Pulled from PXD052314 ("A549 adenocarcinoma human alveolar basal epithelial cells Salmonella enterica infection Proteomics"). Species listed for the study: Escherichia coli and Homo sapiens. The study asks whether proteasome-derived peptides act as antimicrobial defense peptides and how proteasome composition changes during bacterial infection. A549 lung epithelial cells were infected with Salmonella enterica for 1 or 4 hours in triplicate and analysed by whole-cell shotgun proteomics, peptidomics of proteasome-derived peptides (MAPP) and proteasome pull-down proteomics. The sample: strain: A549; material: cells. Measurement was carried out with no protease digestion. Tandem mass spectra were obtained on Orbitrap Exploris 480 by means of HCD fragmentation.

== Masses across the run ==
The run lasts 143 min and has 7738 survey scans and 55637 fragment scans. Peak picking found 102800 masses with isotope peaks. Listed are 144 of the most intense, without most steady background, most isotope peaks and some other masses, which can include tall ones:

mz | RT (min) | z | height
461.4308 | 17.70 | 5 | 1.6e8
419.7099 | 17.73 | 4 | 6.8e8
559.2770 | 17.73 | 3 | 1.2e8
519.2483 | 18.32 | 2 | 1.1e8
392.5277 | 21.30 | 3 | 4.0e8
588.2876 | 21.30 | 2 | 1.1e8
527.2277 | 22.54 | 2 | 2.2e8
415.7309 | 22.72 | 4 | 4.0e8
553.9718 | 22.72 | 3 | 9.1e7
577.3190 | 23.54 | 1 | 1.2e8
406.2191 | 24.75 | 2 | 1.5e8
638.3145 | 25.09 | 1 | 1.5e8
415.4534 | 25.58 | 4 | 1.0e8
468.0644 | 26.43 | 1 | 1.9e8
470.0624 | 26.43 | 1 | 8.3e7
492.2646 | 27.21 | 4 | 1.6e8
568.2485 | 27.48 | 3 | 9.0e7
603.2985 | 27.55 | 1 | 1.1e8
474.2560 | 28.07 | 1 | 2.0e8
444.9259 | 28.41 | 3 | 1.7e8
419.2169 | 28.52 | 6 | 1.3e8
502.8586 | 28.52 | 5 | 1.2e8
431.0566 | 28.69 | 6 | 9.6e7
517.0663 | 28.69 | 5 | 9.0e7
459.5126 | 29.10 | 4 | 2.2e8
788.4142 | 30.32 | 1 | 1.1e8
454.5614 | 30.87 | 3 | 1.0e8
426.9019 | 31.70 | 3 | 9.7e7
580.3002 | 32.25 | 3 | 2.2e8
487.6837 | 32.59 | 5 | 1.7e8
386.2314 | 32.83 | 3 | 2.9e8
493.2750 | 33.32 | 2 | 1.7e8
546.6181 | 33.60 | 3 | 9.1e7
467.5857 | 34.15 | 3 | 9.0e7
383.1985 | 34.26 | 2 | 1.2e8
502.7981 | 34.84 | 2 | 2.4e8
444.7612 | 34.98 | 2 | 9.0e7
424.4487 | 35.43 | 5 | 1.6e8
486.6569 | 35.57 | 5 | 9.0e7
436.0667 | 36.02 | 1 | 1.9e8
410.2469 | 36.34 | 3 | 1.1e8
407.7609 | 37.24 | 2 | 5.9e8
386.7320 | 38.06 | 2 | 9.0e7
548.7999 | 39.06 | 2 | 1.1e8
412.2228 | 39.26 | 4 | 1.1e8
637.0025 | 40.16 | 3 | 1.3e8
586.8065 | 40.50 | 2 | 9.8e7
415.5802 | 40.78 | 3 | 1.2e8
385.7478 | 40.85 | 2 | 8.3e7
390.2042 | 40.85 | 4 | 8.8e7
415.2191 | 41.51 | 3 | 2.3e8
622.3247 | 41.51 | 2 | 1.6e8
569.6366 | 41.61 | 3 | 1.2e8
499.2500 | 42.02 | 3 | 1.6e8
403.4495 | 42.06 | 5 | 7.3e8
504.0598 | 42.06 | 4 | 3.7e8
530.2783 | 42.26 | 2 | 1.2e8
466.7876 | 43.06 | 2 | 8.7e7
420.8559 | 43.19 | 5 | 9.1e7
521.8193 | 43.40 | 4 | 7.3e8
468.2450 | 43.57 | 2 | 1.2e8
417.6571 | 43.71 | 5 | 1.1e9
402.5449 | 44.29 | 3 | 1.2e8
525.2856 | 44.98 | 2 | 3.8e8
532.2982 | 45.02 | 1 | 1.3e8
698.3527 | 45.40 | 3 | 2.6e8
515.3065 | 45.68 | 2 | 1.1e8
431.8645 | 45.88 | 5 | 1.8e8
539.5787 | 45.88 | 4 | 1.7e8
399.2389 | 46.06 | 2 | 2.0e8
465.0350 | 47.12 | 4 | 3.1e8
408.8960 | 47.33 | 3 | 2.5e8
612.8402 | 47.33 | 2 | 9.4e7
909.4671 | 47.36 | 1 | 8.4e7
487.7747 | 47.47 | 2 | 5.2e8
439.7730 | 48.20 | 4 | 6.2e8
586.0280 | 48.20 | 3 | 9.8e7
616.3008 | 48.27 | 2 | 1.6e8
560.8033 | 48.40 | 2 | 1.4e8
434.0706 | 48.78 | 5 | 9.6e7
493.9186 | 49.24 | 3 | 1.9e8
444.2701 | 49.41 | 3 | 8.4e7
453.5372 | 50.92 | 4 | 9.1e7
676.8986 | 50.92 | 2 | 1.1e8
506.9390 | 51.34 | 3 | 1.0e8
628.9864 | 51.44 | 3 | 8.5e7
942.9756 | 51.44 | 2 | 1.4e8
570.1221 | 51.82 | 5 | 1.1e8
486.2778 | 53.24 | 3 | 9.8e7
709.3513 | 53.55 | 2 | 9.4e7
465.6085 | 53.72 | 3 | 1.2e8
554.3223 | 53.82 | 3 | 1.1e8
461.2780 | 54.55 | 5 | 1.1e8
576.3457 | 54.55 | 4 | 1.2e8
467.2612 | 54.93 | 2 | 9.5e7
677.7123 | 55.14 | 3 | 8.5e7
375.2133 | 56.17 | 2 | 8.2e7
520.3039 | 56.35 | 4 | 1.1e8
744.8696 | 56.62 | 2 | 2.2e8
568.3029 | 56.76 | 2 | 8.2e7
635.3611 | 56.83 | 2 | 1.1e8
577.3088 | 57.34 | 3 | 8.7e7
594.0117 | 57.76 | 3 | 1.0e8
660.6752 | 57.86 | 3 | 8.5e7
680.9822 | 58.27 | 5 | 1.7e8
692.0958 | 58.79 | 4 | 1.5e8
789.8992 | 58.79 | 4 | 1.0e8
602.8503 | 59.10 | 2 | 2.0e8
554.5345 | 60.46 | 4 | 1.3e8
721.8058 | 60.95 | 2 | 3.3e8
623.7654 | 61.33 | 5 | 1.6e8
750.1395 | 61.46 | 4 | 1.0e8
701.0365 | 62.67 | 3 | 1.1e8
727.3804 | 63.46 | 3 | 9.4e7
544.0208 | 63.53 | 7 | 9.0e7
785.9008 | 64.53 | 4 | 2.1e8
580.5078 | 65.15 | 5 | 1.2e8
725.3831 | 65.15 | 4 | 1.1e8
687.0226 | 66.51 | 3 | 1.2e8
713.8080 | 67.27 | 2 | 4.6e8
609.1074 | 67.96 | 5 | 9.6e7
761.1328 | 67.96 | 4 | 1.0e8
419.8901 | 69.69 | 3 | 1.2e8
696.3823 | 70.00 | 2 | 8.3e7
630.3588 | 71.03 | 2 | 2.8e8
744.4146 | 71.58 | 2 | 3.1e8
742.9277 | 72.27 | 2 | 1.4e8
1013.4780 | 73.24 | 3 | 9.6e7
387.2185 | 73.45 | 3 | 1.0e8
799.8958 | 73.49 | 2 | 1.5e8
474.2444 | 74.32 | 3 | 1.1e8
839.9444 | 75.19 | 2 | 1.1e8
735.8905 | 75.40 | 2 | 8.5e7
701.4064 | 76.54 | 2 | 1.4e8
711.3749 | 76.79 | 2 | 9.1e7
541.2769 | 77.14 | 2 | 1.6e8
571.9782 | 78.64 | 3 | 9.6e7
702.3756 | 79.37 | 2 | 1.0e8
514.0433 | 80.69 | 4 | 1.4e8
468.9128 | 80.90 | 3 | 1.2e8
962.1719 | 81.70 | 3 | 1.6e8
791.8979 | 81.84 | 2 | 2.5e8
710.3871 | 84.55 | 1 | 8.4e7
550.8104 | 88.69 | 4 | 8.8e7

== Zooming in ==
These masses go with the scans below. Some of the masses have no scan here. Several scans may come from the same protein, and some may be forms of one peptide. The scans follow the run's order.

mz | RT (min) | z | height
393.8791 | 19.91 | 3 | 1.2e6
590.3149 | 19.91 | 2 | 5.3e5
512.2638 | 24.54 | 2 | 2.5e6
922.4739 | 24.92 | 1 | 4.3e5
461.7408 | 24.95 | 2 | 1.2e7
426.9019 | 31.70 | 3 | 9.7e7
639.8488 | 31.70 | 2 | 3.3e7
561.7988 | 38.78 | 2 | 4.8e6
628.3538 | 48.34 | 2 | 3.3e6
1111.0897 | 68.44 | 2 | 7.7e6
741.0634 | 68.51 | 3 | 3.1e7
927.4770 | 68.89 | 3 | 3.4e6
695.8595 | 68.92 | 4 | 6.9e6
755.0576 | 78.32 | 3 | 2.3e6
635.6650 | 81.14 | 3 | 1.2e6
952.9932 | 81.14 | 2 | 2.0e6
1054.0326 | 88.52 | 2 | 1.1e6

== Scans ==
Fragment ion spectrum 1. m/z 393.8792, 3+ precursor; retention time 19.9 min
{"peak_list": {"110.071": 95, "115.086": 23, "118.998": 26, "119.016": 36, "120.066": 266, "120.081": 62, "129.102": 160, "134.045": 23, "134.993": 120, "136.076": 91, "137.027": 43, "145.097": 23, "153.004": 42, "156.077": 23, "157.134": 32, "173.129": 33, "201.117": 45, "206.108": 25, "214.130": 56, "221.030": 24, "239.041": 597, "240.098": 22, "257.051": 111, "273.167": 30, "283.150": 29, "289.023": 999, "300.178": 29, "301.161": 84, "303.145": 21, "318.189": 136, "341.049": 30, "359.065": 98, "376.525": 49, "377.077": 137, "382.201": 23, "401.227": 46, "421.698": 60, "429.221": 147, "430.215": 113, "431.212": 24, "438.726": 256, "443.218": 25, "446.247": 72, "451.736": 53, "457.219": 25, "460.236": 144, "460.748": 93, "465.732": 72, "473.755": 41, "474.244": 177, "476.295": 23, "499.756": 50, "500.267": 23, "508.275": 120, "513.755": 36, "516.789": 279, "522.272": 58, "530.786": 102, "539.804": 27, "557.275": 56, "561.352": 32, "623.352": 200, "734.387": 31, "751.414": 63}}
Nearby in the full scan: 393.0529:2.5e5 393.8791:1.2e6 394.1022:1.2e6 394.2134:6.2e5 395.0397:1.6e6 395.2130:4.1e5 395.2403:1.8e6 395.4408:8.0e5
Candidate peptides: {"RGSQQYRALT": "confident, 99%"}
Source protein: Tubulin beta chain (TUBB, P07437) (or a close relative)
Peaks accounted for: 120.07 = y1 | 438.73 = b7++ | 623.35 = y5 | 474.24 = b8++ | 429.22 = b4 | 430.22 = b7-NH3++ | 530.79 = b9++ | 136.08 = imm Y | 301.16 = b3 | 465.73 = b8-NH3++ | 751.41 = y6 | 522.27 = b9-NH3++ | 214.13 = b2 | 557.28 = b5 | 401.23 = a4 | 734.39 = y6-NH3 | 273.17 = a3 | 283.15 = b3-H2O | 206.11 = b4-H2O++

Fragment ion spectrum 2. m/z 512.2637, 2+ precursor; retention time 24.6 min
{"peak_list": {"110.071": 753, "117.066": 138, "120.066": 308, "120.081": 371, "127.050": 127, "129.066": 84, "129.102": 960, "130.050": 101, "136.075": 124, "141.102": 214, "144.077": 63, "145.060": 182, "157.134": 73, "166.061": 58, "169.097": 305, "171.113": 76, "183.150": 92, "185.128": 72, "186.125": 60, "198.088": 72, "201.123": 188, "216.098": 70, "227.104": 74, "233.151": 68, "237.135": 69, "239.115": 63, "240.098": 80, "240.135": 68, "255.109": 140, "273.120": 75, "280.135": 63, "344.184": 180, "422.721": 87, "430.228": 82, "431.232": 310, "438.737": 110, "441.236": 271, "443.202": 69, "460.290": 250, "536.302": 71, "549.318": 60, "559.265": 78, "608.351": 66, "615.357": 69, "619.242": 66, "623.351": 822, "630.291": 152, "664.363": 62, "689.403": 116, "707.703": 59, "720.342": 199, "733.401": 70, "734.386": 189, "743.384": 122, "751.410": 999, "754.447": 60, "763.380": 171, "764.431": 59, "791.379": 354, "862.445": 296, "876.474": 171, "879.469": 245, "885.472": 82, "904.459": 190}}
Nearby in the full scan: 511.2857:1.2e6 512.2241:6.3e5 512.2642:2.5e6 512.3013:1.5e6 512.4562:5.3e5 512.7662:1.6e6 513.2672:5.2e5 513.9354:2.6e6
Relative to scan 1, this peptide measures about 156.10 Da lighter. The peaks in common include scan 1's y1, y5 and y6. Shifted by that mass: that scan's b3 to 145.06 (b2 here), b4 to 273.12 (b3 here).
Candidate peptides: {"GSQQYRALT": "confident, 99%"}
Source protein: Tubulin beta chain (TUBB, P07437) (or a close relative)
Peaks accounted for: 751.41 = y6 | 623.35 = y5 | 791.38 = b7 | 431.23 = y7-H2O++ | 120.07 = y1 | 862.45 = y7-NH3 | 460.29 = y4 | 879.47 = y7 | 720.34 = b6 | 904.46 = b8 | 734.39 = y6-NH3 | 145.06 = b2 | 876.47 = a8 | 763.38 = a7 | 255.11 = b3-H2O | 117.07 = a2 | 127.05 = b2-H2O | 136.08 = imm Y | 273.12 = b3 | 157.13 = internal AL-CO | 198.09 = internal SQ-H2O | 185.13 = internal AL | 733.40 = y6-H2O | 216.10 = internal SQ | 233.15 = y2

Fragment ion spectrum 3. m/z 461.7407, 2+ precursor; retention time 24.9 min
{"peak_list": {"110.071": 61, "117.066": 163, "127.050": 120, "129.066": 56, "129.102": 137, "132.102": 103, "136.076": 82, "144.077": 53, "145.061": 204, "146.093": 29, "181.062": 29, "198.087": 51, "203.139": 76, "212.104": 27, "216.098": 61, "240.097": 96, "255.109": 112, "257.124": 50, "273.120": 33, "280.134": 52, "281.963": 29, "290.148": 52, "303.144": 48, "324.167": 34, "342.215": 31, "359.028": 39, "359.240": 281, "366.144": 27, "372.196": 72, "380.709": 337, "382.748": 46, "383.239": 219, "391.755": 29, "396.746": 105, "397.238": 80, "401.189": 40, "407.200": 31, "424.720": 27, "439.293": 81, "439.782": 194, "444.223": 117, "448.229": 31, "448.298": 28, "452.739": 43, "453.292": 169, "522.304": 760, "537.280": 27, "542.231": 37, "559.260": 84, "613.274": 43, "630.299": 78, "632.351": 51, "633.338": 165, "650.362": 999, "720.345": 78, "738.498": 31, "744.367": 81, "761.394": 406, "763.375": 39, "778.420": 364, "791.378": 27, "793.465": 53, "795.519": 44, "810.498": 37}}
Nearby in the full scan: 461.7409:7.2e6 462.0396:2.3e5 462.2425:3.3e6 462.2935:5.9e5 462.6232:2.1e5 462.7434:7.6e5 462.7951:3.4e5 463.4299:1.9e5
Against scan 2, the neutral mass is about 101.05 Da lighter. Shared peaks include scan 2's b2, b3, b6 and b7. Shifted by that mass: that scan's y2 to 132.10 (y1 here), y4 to 359.24 (y3 here), y5 to 522.30 (y4 here), y6 to 650.36 (y5 here), y7 to 778.42 (y6 here).
Candidate peptides: {"GSQQYRAL": "confident, 99%"}
Source protein: Tubulin beta chain (TUBB, P07437) (or a close relative)
Peaks accounted for: 650.36 = y5 | 522.30 = y4 | 761.39 = y6-NH3 | 778.42 = y6 | 359.24 = y3 | 145.06 = b2 | 633.34 = y5-NH3 | 117.07 = a2 | 127.05 = b2-H2O | 255.11 = b3-H2O | 132.10 = y1 | 136.08 = imm Y | 720.35 = b6 | 203.14 = y2 | 216.10 = internal SQ | 198.09 = internal SQ-H2O | 257.12 = internal QQ | 452.74 = precursor-H2O++ | 273.12 = b3 | 342.22 = y3-NH3 | 448.23 = internal QYR | 424.72 = y7-NH3++ | 791.38 = b7

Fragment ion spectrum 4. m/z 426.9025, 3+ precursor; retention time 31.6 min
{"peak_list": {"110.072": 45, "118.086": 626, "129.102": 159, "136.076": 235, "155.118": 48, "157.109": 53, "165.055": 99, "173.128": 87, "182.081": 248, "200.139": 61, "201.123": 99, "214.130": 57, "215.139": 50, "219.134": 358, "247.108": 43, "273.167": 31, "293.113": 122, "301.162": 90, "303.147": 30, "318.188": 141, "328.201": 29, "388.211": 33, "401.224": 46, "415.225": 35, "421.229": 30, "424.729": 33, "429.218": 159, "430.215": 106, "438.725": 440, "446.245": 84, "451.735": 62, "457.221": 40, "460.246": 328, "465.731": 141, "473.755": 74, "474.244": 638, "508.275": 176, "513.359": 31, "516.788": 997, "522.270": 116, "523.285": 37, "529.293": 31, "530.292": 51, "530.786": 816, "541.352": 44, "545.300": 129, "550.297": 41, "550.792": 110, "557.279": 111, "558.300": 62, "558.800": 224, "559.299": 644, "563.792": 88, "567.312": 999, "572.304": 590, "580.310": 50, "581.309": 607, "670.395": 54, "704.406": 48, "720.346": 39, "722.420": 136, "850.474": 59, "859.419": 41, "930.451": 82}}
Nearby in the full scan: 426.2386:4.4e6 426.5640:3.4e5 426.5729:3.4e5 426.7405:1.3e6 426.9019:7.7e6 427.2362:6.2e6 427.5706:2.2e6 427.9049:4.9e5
Compared with scan 1, this peptide measures about 99.07 Da heavier. The peaks in common include that scan's b2, b3, b4, b5, b7++, b8++ and b9++. Moved by the same mass: that scan's y1 to 219.13 (y2 here), y5 to 722.42 (y6 here), y6 to 850.47 (y7 here).
Candidate peptides: {"RGSQQYRALTV": "confident, 99%"}
Source protein: Tubulin beta chain (TUBB, P07437) (or a close relative)
Peaks accounted for: 530.79 = b9++ | 474.24 = b8++ | 118.09 = y1 | 581.31 = b10++ | 572.30 = b10-H2O++ | 438.73 = b7++ | 219.13 = y2 | 136.08 = imm Y | 429.22 = b4 | 465.73 = b8-NH3++ | 722.42 = y6 | 522.27 = b9-NH3++ | 557.28 = b5 | 430.22 = b7-NH3++ | 201.12 = y2-H2O | 301.16 = b3 | 930.45 = b8-NH3 | 850.47 = y7 | 214.13 = b2 | 215.14 = internal LT | 704.41 = y6-H2O | 401.22 = a4 | 859.42 = b7-NH3 | 720.35 = b6 | 273.17 = a3 | 421.23 = precursor-NH3+++

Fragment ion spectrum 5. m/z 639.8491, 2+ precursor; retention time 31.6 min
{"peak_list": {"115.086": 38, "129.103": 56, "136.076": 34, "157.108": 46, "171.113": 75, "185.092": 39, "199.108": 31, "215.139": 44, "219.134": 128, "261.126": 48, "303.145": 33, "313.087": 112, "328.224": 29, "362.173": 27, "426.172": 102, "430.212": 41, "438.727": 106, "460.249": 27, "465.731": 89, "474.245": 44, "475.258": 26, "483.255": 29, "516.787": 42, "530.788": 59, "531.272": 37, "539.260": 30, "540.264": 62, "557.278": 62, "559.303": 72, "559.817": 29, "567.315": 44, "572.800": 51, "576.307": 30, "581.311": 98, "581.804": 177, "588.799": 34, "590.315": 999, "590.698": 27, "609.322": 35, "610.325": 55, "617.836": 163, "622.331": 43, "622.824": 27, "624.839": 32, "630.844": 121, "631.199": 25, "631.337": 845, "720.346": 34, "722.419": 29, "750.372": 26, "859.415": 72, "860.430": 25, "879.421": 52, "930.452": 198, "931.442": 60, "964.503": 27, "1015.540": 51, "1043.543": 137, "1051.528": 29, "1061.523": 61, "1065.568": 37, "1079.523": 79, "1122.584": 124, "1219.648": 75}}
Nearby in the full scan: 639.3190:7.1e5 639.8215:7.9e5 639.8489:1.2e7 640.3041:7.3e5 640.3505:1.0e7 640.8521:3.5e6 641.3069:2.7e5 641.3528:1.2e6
The same neutral mass as scan 4, in a different charge state and at about the same time. The peaks in common include scan 4's b5, b6, b7++, b8++, b9++, b10++, y2 and y6.
Candidate peptides: {"RGSQQYRALTV": "confident, 99%"}
Source protein: Tubulin beta chain (TUBB, P07437) (or a close relative)
Peaks accounted for: 631.34 = precursor-NH3++ | 930.45 = b8-NH3 | 1043.54 = b9-NH3 | 219.13 = y2 | 1122.58 = y10 | 630.84 = precursor-H2O++ | 438.73 = b7++ | 581.31 = b10++ | 465.73 = b8-NH3++ | 859.42 = b7-NH3 | 557.28 = b5 | 530.79 = b9++ | 572.80 = b10-NH3++ | 474.25 = b8++ | 215.14 = internal LT | 430.21 = b7-NH3++ | 1065.57 = y9 | 720.35 = b6 | 136.08 = imm Y | 722.42 = y6

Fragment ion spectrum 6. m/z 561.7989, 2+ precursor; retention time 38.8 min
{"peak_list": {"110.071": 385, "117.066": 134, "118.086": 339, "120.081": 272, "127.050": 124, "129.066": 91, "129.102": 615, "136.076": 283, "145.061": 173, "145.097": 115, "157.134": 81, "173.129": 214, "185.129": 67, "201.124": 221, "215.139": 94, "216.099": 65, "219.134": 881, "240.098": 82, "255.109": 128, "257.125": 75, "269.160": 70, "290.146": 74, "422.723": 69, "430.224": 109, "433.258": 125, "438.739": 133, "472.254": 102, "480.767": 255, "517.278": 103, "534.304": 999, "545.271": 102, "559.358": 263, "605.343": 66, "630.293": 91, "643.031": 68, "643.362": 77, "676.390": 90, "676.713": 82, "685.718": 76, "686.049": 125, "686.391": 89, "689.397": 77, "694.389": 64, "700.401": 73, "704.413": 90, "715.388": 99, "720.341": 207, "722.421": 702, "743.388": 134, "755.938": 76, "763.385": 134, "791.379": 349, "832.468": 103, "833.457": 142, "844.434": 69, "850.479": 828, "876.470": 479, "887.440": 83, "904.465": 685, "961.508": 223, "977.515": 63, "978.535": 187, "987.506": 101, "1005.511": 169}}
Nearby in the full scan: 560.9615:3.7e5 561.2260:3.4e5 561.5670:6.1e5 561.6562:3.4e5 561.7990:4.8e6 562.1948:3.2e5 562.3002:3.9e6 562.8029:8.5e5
Against scan 2, this peptide measures about 99.07 Da heavier. Shared peaks include scan 2's b2, b6, b7 and b8. Shifted by that mass: scan 2's y1 to 219.13 (y2 here), y4 to 559.36 (y5 here), y5 to 722.42 (y6 here), y6 to 850.48 (y7 here), y7 to 978.54 (y8 here).
Candidate peptides: {"GSQQYRALTV": "confident, 99%"}
Source protein: Tubulin beta chain (TUBB, P07437) (or a close relative)
Peaks accounted for: 219.13 = y2 | 850.48 = y7 | 722.42 = y6 | 904.47 = b8 | 876.47 = a8 | 791.38 = b7 | 118.09 = y1 | 136.08 = imm Y | 559.36 = y5 | 480.77 = y8-H2O++ | 961.51 = y8-NH3 | 201.12 = y2-H2O | 720.34 = b6 | 978.54 = y8 | 145.06 = b2 | 1005.51 = b9 | 833.46 = y7-NH3 | 117.07 = a2 | 763.39 = a7 | 255.11 = b3-H2O | 127.05 = b2-H2O | 832.47 = y7-H2O | 987.51 = b9-H2O | 215.14 = internal LT | 704.41 = y6-H2O | 887.44 = b8-NH3 | 157.13 = internal AL-CO | 257.13 = internal QQ | 185.13 = internal AL | 216.10 = internal SQ | 977.52 = a9

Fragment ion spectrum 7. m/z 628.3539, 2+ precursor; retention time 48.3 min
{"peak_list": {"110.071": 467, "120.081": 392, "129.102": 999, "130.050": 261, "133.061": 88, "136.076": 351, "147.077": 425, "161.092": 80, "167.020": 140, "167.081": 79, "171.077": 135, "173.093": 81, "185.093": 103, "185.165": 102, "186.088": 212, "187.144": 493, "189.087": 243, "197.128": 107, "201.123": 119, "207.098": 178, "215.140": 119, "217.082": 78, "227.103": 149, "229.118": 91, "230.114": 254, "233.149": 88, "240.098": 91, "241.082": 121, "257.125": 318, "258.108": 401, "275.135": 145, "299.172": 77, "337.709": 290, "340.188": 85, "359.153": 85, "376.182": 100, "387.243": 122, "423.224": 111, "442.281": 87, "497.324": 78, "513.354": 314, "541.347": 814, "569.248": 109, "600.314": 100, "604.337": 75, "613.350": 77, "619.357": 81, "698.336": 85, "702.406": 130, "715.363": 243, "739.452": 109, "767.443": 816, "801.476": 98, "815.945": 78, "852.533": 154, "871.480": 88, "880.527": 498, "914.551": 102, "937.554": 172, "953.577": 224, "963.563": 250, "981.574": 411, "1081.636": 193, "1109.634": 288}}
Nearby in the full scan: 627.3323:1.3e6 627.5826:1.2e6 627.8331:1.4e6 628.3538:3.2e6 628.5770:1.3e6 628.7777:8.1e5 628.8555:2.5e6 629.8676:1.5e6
Candidate peptides: {"RALTVPELTQQ": "confident, 98%"}
Source protein: Tubulin beta chain (TUBB, P07437) (or a close relative)
Peaks accounted for: 767.44 = b7 | 541.35 = b5 | 880.53 = b8 | 147.08 = y1 | 981.57 = b9 | 258.11 = y2-NH3 | 257.13 = y2-H2O | 513.35 = a5 | 1109.63 = b10 | 130.05 = y1-NH3 | 963.56 = b9-H2O | 715.36 = y6 | 953.58 = a9 | 1081.64 = a10 | 852.53 = a8 | 275.14 = y2 | 739.45 = a7 | 376.18 = y3 | 442.28 = b4 | 698.34 = y6-NH3 | 359.15 = y3-NH3 | 340.19 = internal PEL

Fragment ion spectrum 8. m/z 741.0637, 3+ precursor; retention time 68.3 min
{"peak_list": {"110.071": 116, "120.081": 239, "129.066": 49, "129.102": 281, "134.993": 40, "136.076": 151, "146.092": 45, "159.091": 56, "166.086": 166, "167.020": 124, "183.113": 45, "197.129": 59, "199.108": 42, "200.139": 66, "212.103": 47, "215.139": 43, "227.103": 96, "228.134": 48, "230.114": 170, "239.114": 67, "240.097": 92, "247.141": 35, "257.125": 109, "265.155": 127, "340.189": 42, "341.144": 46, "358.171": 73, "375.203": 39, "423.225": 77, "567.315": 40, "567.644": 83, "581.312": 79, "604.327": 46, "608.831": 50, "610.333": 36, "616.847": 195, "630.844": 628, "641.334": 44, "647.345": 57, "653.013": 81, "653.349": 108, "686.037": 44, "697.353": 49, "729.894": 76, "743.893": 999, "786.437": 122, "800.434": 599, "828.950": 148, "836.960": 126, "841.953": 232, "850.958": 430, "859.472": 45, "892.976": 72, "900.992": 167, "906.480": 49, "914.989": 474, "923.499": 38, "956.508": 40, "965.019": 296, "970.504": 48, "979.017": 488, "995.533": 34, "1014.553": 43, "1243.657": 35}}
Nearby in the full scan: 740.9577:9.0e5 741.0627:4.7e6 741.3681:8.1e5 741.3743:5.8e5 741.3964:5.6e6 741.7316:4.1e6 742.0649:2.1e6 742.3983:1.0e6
Candidate peptides: {"RGSQQYRALTVPELTQQVF": "fairly confident, 90%"}
Source protein: Tubulin beta chain (TUBB, P07437)
Peaks accounted for: 743.89 = b13++ | 630.84 = b11++ | 800.43 = b14++ | 979.02 = b17++ | 914.99 = b16++ | 850.96 = b15++ | 120.08 = imm F | 841.95 = b15-H2O++ | 230.11 = internal TQ | 166.09 = y1 | 136.08 = imm Y | 265.16 = y2 | 257.13 = internal QQ | 227.10 = internal PE | 581.31 = b10++ | 358.17 = internal TQQ | 200.14 = internal QV-CO | 197.13 = internal VP | 906.48 = b16-NH3++ | 697.35 = internal PELTQQ | 970.50 = b17-NH3++ | 228.13 = internal QV | 212.10 = internal TQ-H2O | 215.14 = internal LT | 340.19 = internal PEL | 199.11 = internal PE-CO | 375.20 = y3-H2O | 1243.66 = b11-NH3 | 995.53 = y17-H2O++

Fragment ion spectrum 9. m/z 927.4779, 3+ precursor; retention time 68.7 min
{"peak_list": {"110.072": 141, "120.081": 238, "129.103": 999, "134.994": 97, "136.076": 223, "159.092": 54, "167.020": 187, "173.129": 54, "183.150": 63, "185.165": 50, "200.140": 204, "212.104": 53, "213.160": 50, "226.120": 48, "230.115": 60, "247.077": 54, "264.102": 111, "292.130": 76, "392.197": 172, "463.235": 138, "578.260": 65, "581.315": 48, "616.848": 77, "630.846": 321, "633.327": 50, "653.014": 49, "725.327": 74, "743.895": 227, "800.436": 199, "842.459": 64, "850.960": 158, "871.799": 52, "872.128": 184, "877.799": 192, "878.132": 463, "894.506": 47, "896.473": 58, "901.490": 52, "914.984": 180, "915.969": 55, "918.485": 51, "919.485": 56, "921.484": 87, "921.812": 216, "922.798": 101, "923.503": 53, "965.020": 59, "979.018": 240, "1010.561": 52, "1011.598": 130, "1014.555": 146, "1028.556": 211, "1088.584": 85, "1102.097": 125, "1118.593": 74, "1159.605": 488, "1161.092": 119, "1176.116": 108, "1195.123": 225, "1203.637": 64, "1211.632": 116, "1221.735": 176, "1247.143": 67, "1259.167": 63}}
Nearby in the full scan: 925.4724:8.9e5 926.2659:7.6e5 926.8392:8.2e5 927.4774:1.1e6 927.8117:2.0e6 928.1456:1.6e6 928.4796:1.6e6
Compared with scan 8, the neutral mass is about 559.24 Da heavier. The peaks in common include scan 8's b10++, b11++, b13++, b14++, b15++, b16++ and b17++. Shifted by that mass: that scan's y1 to 725.33 (y6 here).
Candidate peptides: {"RGSQQYRALTVPELTQQVFDAKNM": "confident, 99%"}
Source protein: Tubulin beta chain (TUBB, P07437)
Peaks accounted for: 1159.61 = b20++ | 630.85 = b11++ | 979.02 = b17++ | 120.08 = imm F | 743.90 = b13++ | 1195.12 = b21++ | 136.08 = imm Y | 921.81 = precursor-NH3+++ | 1028.56 = b18++ | 200.14 = internal AK | 800.44 = b14++ | 914.98 = b16++ | 392.20 = y3 | 850.96 = b15++ | 463.24 = y4 | 1102.10 = b19++ | 264.10 = y2 | 921.48 = precursor-H2O+++ | 292.13 = internal QY | 725.33 = y6 | 578.26 = y5 | 1259.17 = b22++ | 230.12 = internal TQ | 247.08 = y2-NH3 | 212.10 = internal TQ-H2O | 581.32 = b10++

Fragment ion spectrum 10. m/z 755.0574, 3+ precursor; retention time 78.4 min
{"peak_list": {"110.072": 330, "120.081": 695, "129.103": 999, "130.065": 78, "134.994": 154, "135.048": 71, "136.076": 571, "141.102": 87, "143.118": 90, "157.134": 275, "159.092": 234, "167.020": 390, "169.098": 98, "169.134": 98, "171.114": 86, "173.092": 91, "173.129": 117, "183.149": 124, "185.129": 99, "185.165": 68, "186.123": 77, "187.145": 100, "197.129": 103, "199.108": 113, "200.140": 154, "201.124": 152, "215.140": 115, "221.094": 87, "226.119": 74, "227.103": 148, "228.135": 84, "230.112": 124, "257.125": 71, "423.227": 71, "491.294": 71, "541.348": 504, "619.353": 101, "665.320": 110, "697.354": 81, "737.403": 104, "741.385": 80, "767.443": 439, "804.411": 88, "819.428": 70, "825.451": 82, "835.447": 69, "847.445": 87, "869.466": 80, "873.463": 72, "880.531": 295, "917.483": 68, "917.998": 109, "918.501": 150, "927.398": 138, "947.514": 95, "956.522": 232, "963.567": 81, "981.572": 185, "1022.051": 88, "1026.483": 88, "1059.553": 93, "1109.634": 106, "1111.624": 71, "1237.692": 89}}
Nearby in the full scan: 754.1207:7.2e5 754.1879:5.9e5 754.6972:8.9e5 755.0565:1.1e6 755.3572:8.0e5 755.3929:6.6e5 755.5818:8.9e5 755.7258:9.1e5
Against scan 7, this peptide measures about 1007.46 Da heavier. Recurring here: scan 7's b5, b7, b8, b9 and b10.
Candidate peptides: {"RALTVPELTQQVFDAKNMMA": "confident, 99%"}
Source protein: Tubulin beta chain (TUBB, P07437)
Peaks accounted for: 120.08 = imm F | 541.35 = b5 | 767.44 = b7 | 880.53 = b8 | 956.52 = b17++ | 981.57 = b9 | 927.40 = y8 | 665.32 = y6 | 1109.63 = b10 | 619.35 = b11++ | 947.51 = b17-H2O++ | 1237.69 = b11 | 1026.48 = y9 | 1022.05 = b18++ | 221.09 = y2 | 697.35 = internal PELTQQ | 963.57 = b9-H2O | 491.29 = b9++ | 835.45 = b15++

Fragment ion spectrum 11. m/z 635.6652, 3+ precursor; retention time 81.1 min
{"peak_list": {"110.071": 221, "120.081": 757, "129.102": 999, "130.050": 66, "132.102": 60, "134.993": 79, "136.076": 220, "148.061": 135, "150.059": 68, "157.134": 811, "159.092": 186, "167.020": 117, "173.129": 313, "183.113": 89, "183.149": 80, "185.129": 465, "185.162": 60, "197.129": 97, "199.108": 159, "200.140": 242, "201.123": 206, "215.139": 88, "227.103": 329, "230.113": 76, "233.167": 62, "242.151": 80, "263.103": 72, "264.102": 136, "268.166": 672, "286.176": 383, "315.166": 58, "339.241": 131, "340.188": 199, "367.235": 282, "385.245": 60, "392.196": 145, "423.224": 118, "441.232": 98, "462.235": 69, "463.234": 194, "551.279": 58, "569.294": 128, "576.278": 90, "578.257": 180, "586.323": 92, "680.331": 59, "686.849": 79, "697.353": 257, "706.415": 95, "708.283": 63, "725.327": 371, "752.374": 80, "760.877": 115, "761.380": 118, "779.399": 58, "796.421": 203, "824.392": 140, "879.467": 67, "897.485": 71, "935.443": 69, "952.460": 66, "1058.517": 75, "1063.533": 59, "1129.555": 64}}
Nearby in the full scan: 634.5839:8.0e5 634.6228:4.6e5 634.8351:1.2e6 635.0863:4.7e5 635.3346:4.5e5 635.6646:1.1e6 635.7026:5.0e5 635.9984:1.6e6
Compared with scan 9, this peptide measures about 875.44 Da lighter. Shared peaks include scan 9's y2, y3, y4, y5 and y6.
Candidate peptides: {"ALTVPELTQQVFDAKNM": "confident, 99%"}
Source protein: Tubulin beta chain (TUBB, P07437)
Peaks accounted for: 157.13 = a2 | 120.08 = imm F | 268.17 = b3-H2O | 185.13 = b2 | 286.18 = b3 | 725.33 = y6 | 227.10 = internal PE | 173.13 = internal TV-CO | 367.24 = b4-H2O | 697.35 = internal PELTQQ | 200.14 = internal AK | 201.12 = internal TV | 340.19 = internal PEL | 463.23 = y4 | 578.26 = y5 | 199.11 = internal PE-CO | 392.20 = y3 | 824.39 = y7 | 264.10 = y2 | 569.29 = internal PELTQ | 761.38 = y13++ M+1 | 760.88 = y13++ | 441.23 = internal PELT | 197.13 = internal VP | 706.42 = b7-H2O | 183.11 = internal TV-H2O | 215.14 = internal LT | 230.11 = internal TQ | 263.10 = internal FD | 462.24 = internal FDAK | 150.06 = y1 | 952.46 = y8 | 385.25 = b4 | 315.17 = internal DAK

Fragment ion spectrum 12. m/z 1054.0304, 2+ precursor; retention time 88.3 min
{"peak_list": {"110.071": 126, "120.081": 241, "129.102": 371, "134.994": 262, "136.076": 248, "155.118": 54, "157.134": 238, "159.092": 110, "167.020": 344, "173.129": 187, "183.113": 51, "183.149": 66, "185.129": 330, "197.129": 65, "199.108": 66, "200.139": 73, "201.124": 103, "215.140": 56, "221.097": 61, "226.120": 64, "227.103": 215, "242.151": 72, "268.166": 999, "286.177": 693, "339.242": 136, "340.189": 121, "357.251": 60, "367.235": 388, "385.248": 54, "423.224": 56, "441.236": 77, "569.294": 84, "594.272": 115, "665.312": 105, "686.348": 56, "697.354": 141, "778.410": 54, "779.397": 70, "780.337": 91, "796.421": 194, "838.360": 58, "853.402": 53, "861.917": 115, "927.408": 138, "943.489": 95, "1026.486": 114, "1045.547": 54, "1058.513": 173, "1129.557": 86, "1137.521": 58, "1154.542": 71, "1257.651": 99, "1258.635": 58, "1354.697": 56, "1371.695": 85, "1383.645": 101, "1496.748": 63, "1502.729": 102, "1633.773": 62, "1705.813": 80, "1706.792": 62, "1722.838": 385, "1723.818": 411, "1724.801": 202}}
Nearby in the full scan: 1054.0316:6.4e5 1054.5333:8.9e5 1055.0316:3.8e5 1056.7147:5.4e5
Against scan 10, the neutral mass is about 156.10 Da lighter. Shared peaks include scan 10's y2, y6, y8 and y9. Shifted by that mass: scan 10's b5 to 385.25 (b4 here).
Candidate peptides: {"ALTVPELTQQVFDAKNMMA": "confident, 99%"}
Source protein: Tubulin beta chain (TUBB, P07437)
Peaks accounted for: 268.17 = b3-H2O | 286.18 = b3 | 367.24 = b4-H2O | 1722.84 = y15 | 185.13 = b2 | 120.08 = imm F | 157.13 = a2 | 227.10 = internal PE | 173.13 = internal TV-CO | 697.35 = internal PELTQQ | 927.41 = y8 | 340.19 = internal PEL | 594.27 = y5 | 861.92 = y15++ | 1026.49 = y9 | 665.31 = y6 | 201.12 = internal TV | 1383.65 = y12 | 780.34 = y7 | 569.29 = internal PELTQ | 1705.81 = y15-NH3 | 441.24 = internal PELT | 200.14 = internal AK | 1154.54 = y10 | 199.11 = internal PE-CO | 197.13 = internal VP | 1496.75 = y13 | 221.10 = y2 | 357.25 = a4 | 1137.52 = y10-NH3 | 215.14 = internal LT | 385.25 = b4 | 853.40 = y15-NH3++ | 183.11 = internal TV-H2O

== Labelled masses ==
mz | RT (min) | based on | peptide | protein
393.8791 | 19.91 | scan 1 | RGSQQYRALT | TUBB (or a close relative)
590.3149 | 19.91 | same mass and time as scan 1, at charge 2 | RGSQQYRALT | TUBB (or a close relative)
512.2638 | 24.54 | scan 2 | GSQQYRALT | TUBB (or a close relative)
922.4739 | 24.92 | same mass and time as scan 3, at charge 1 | GSQQYRAL | TUBB (or a close relative)
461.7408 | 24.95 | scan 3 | GSQQYRAL | TUBB (or a close relative)
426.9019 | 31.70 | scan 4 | RGSQQYRALTV | TUBB (or a close relative)
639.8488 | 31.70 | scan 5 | RGSQQYRALTV | TUBB (or a close relative)
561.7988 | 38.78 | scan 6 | GSQQYRALTV | TUBB (or a close relative)
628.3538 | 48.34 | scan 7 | RALTVPELTQQ | TUBB (or a close relative)
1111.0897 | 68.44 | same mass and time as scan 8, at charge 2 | RGSQQYRALTVPELTQQVF | TUBB
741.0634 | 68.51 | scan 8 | RGSQQYRALTVPELTQQVF | TUBB
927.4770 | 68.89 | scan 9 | RGSQQYRALTVPELTQQVFDAKNM | TUBB
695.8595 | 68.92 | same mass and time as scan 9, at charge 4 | RGSQQYRALTVPELTQQVFDAKNM | TUBB
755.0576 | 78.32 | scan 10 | RALTVPELTQQVFDAKNMMA | TUBB
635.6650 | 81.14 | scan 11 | ALTVPELTQQVFDAKNM | TUBB
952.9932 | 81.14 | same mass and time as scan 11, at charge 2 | ALTVPELTQQVFDAKNM | TUBB
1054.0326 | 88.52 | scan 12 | ALTVPELTQQVFDAKNMMA | TUBB

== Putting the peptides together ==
- Scans 1, 2, 3, 4, 5, 6, 7, 8, 9, 10, 11 and 12: 11 peptides of Tubulin beta chain (TUBB, P07437). These scans cover residues 276-301 of its 444 residues. 6 of the peptides could also come from a close relative.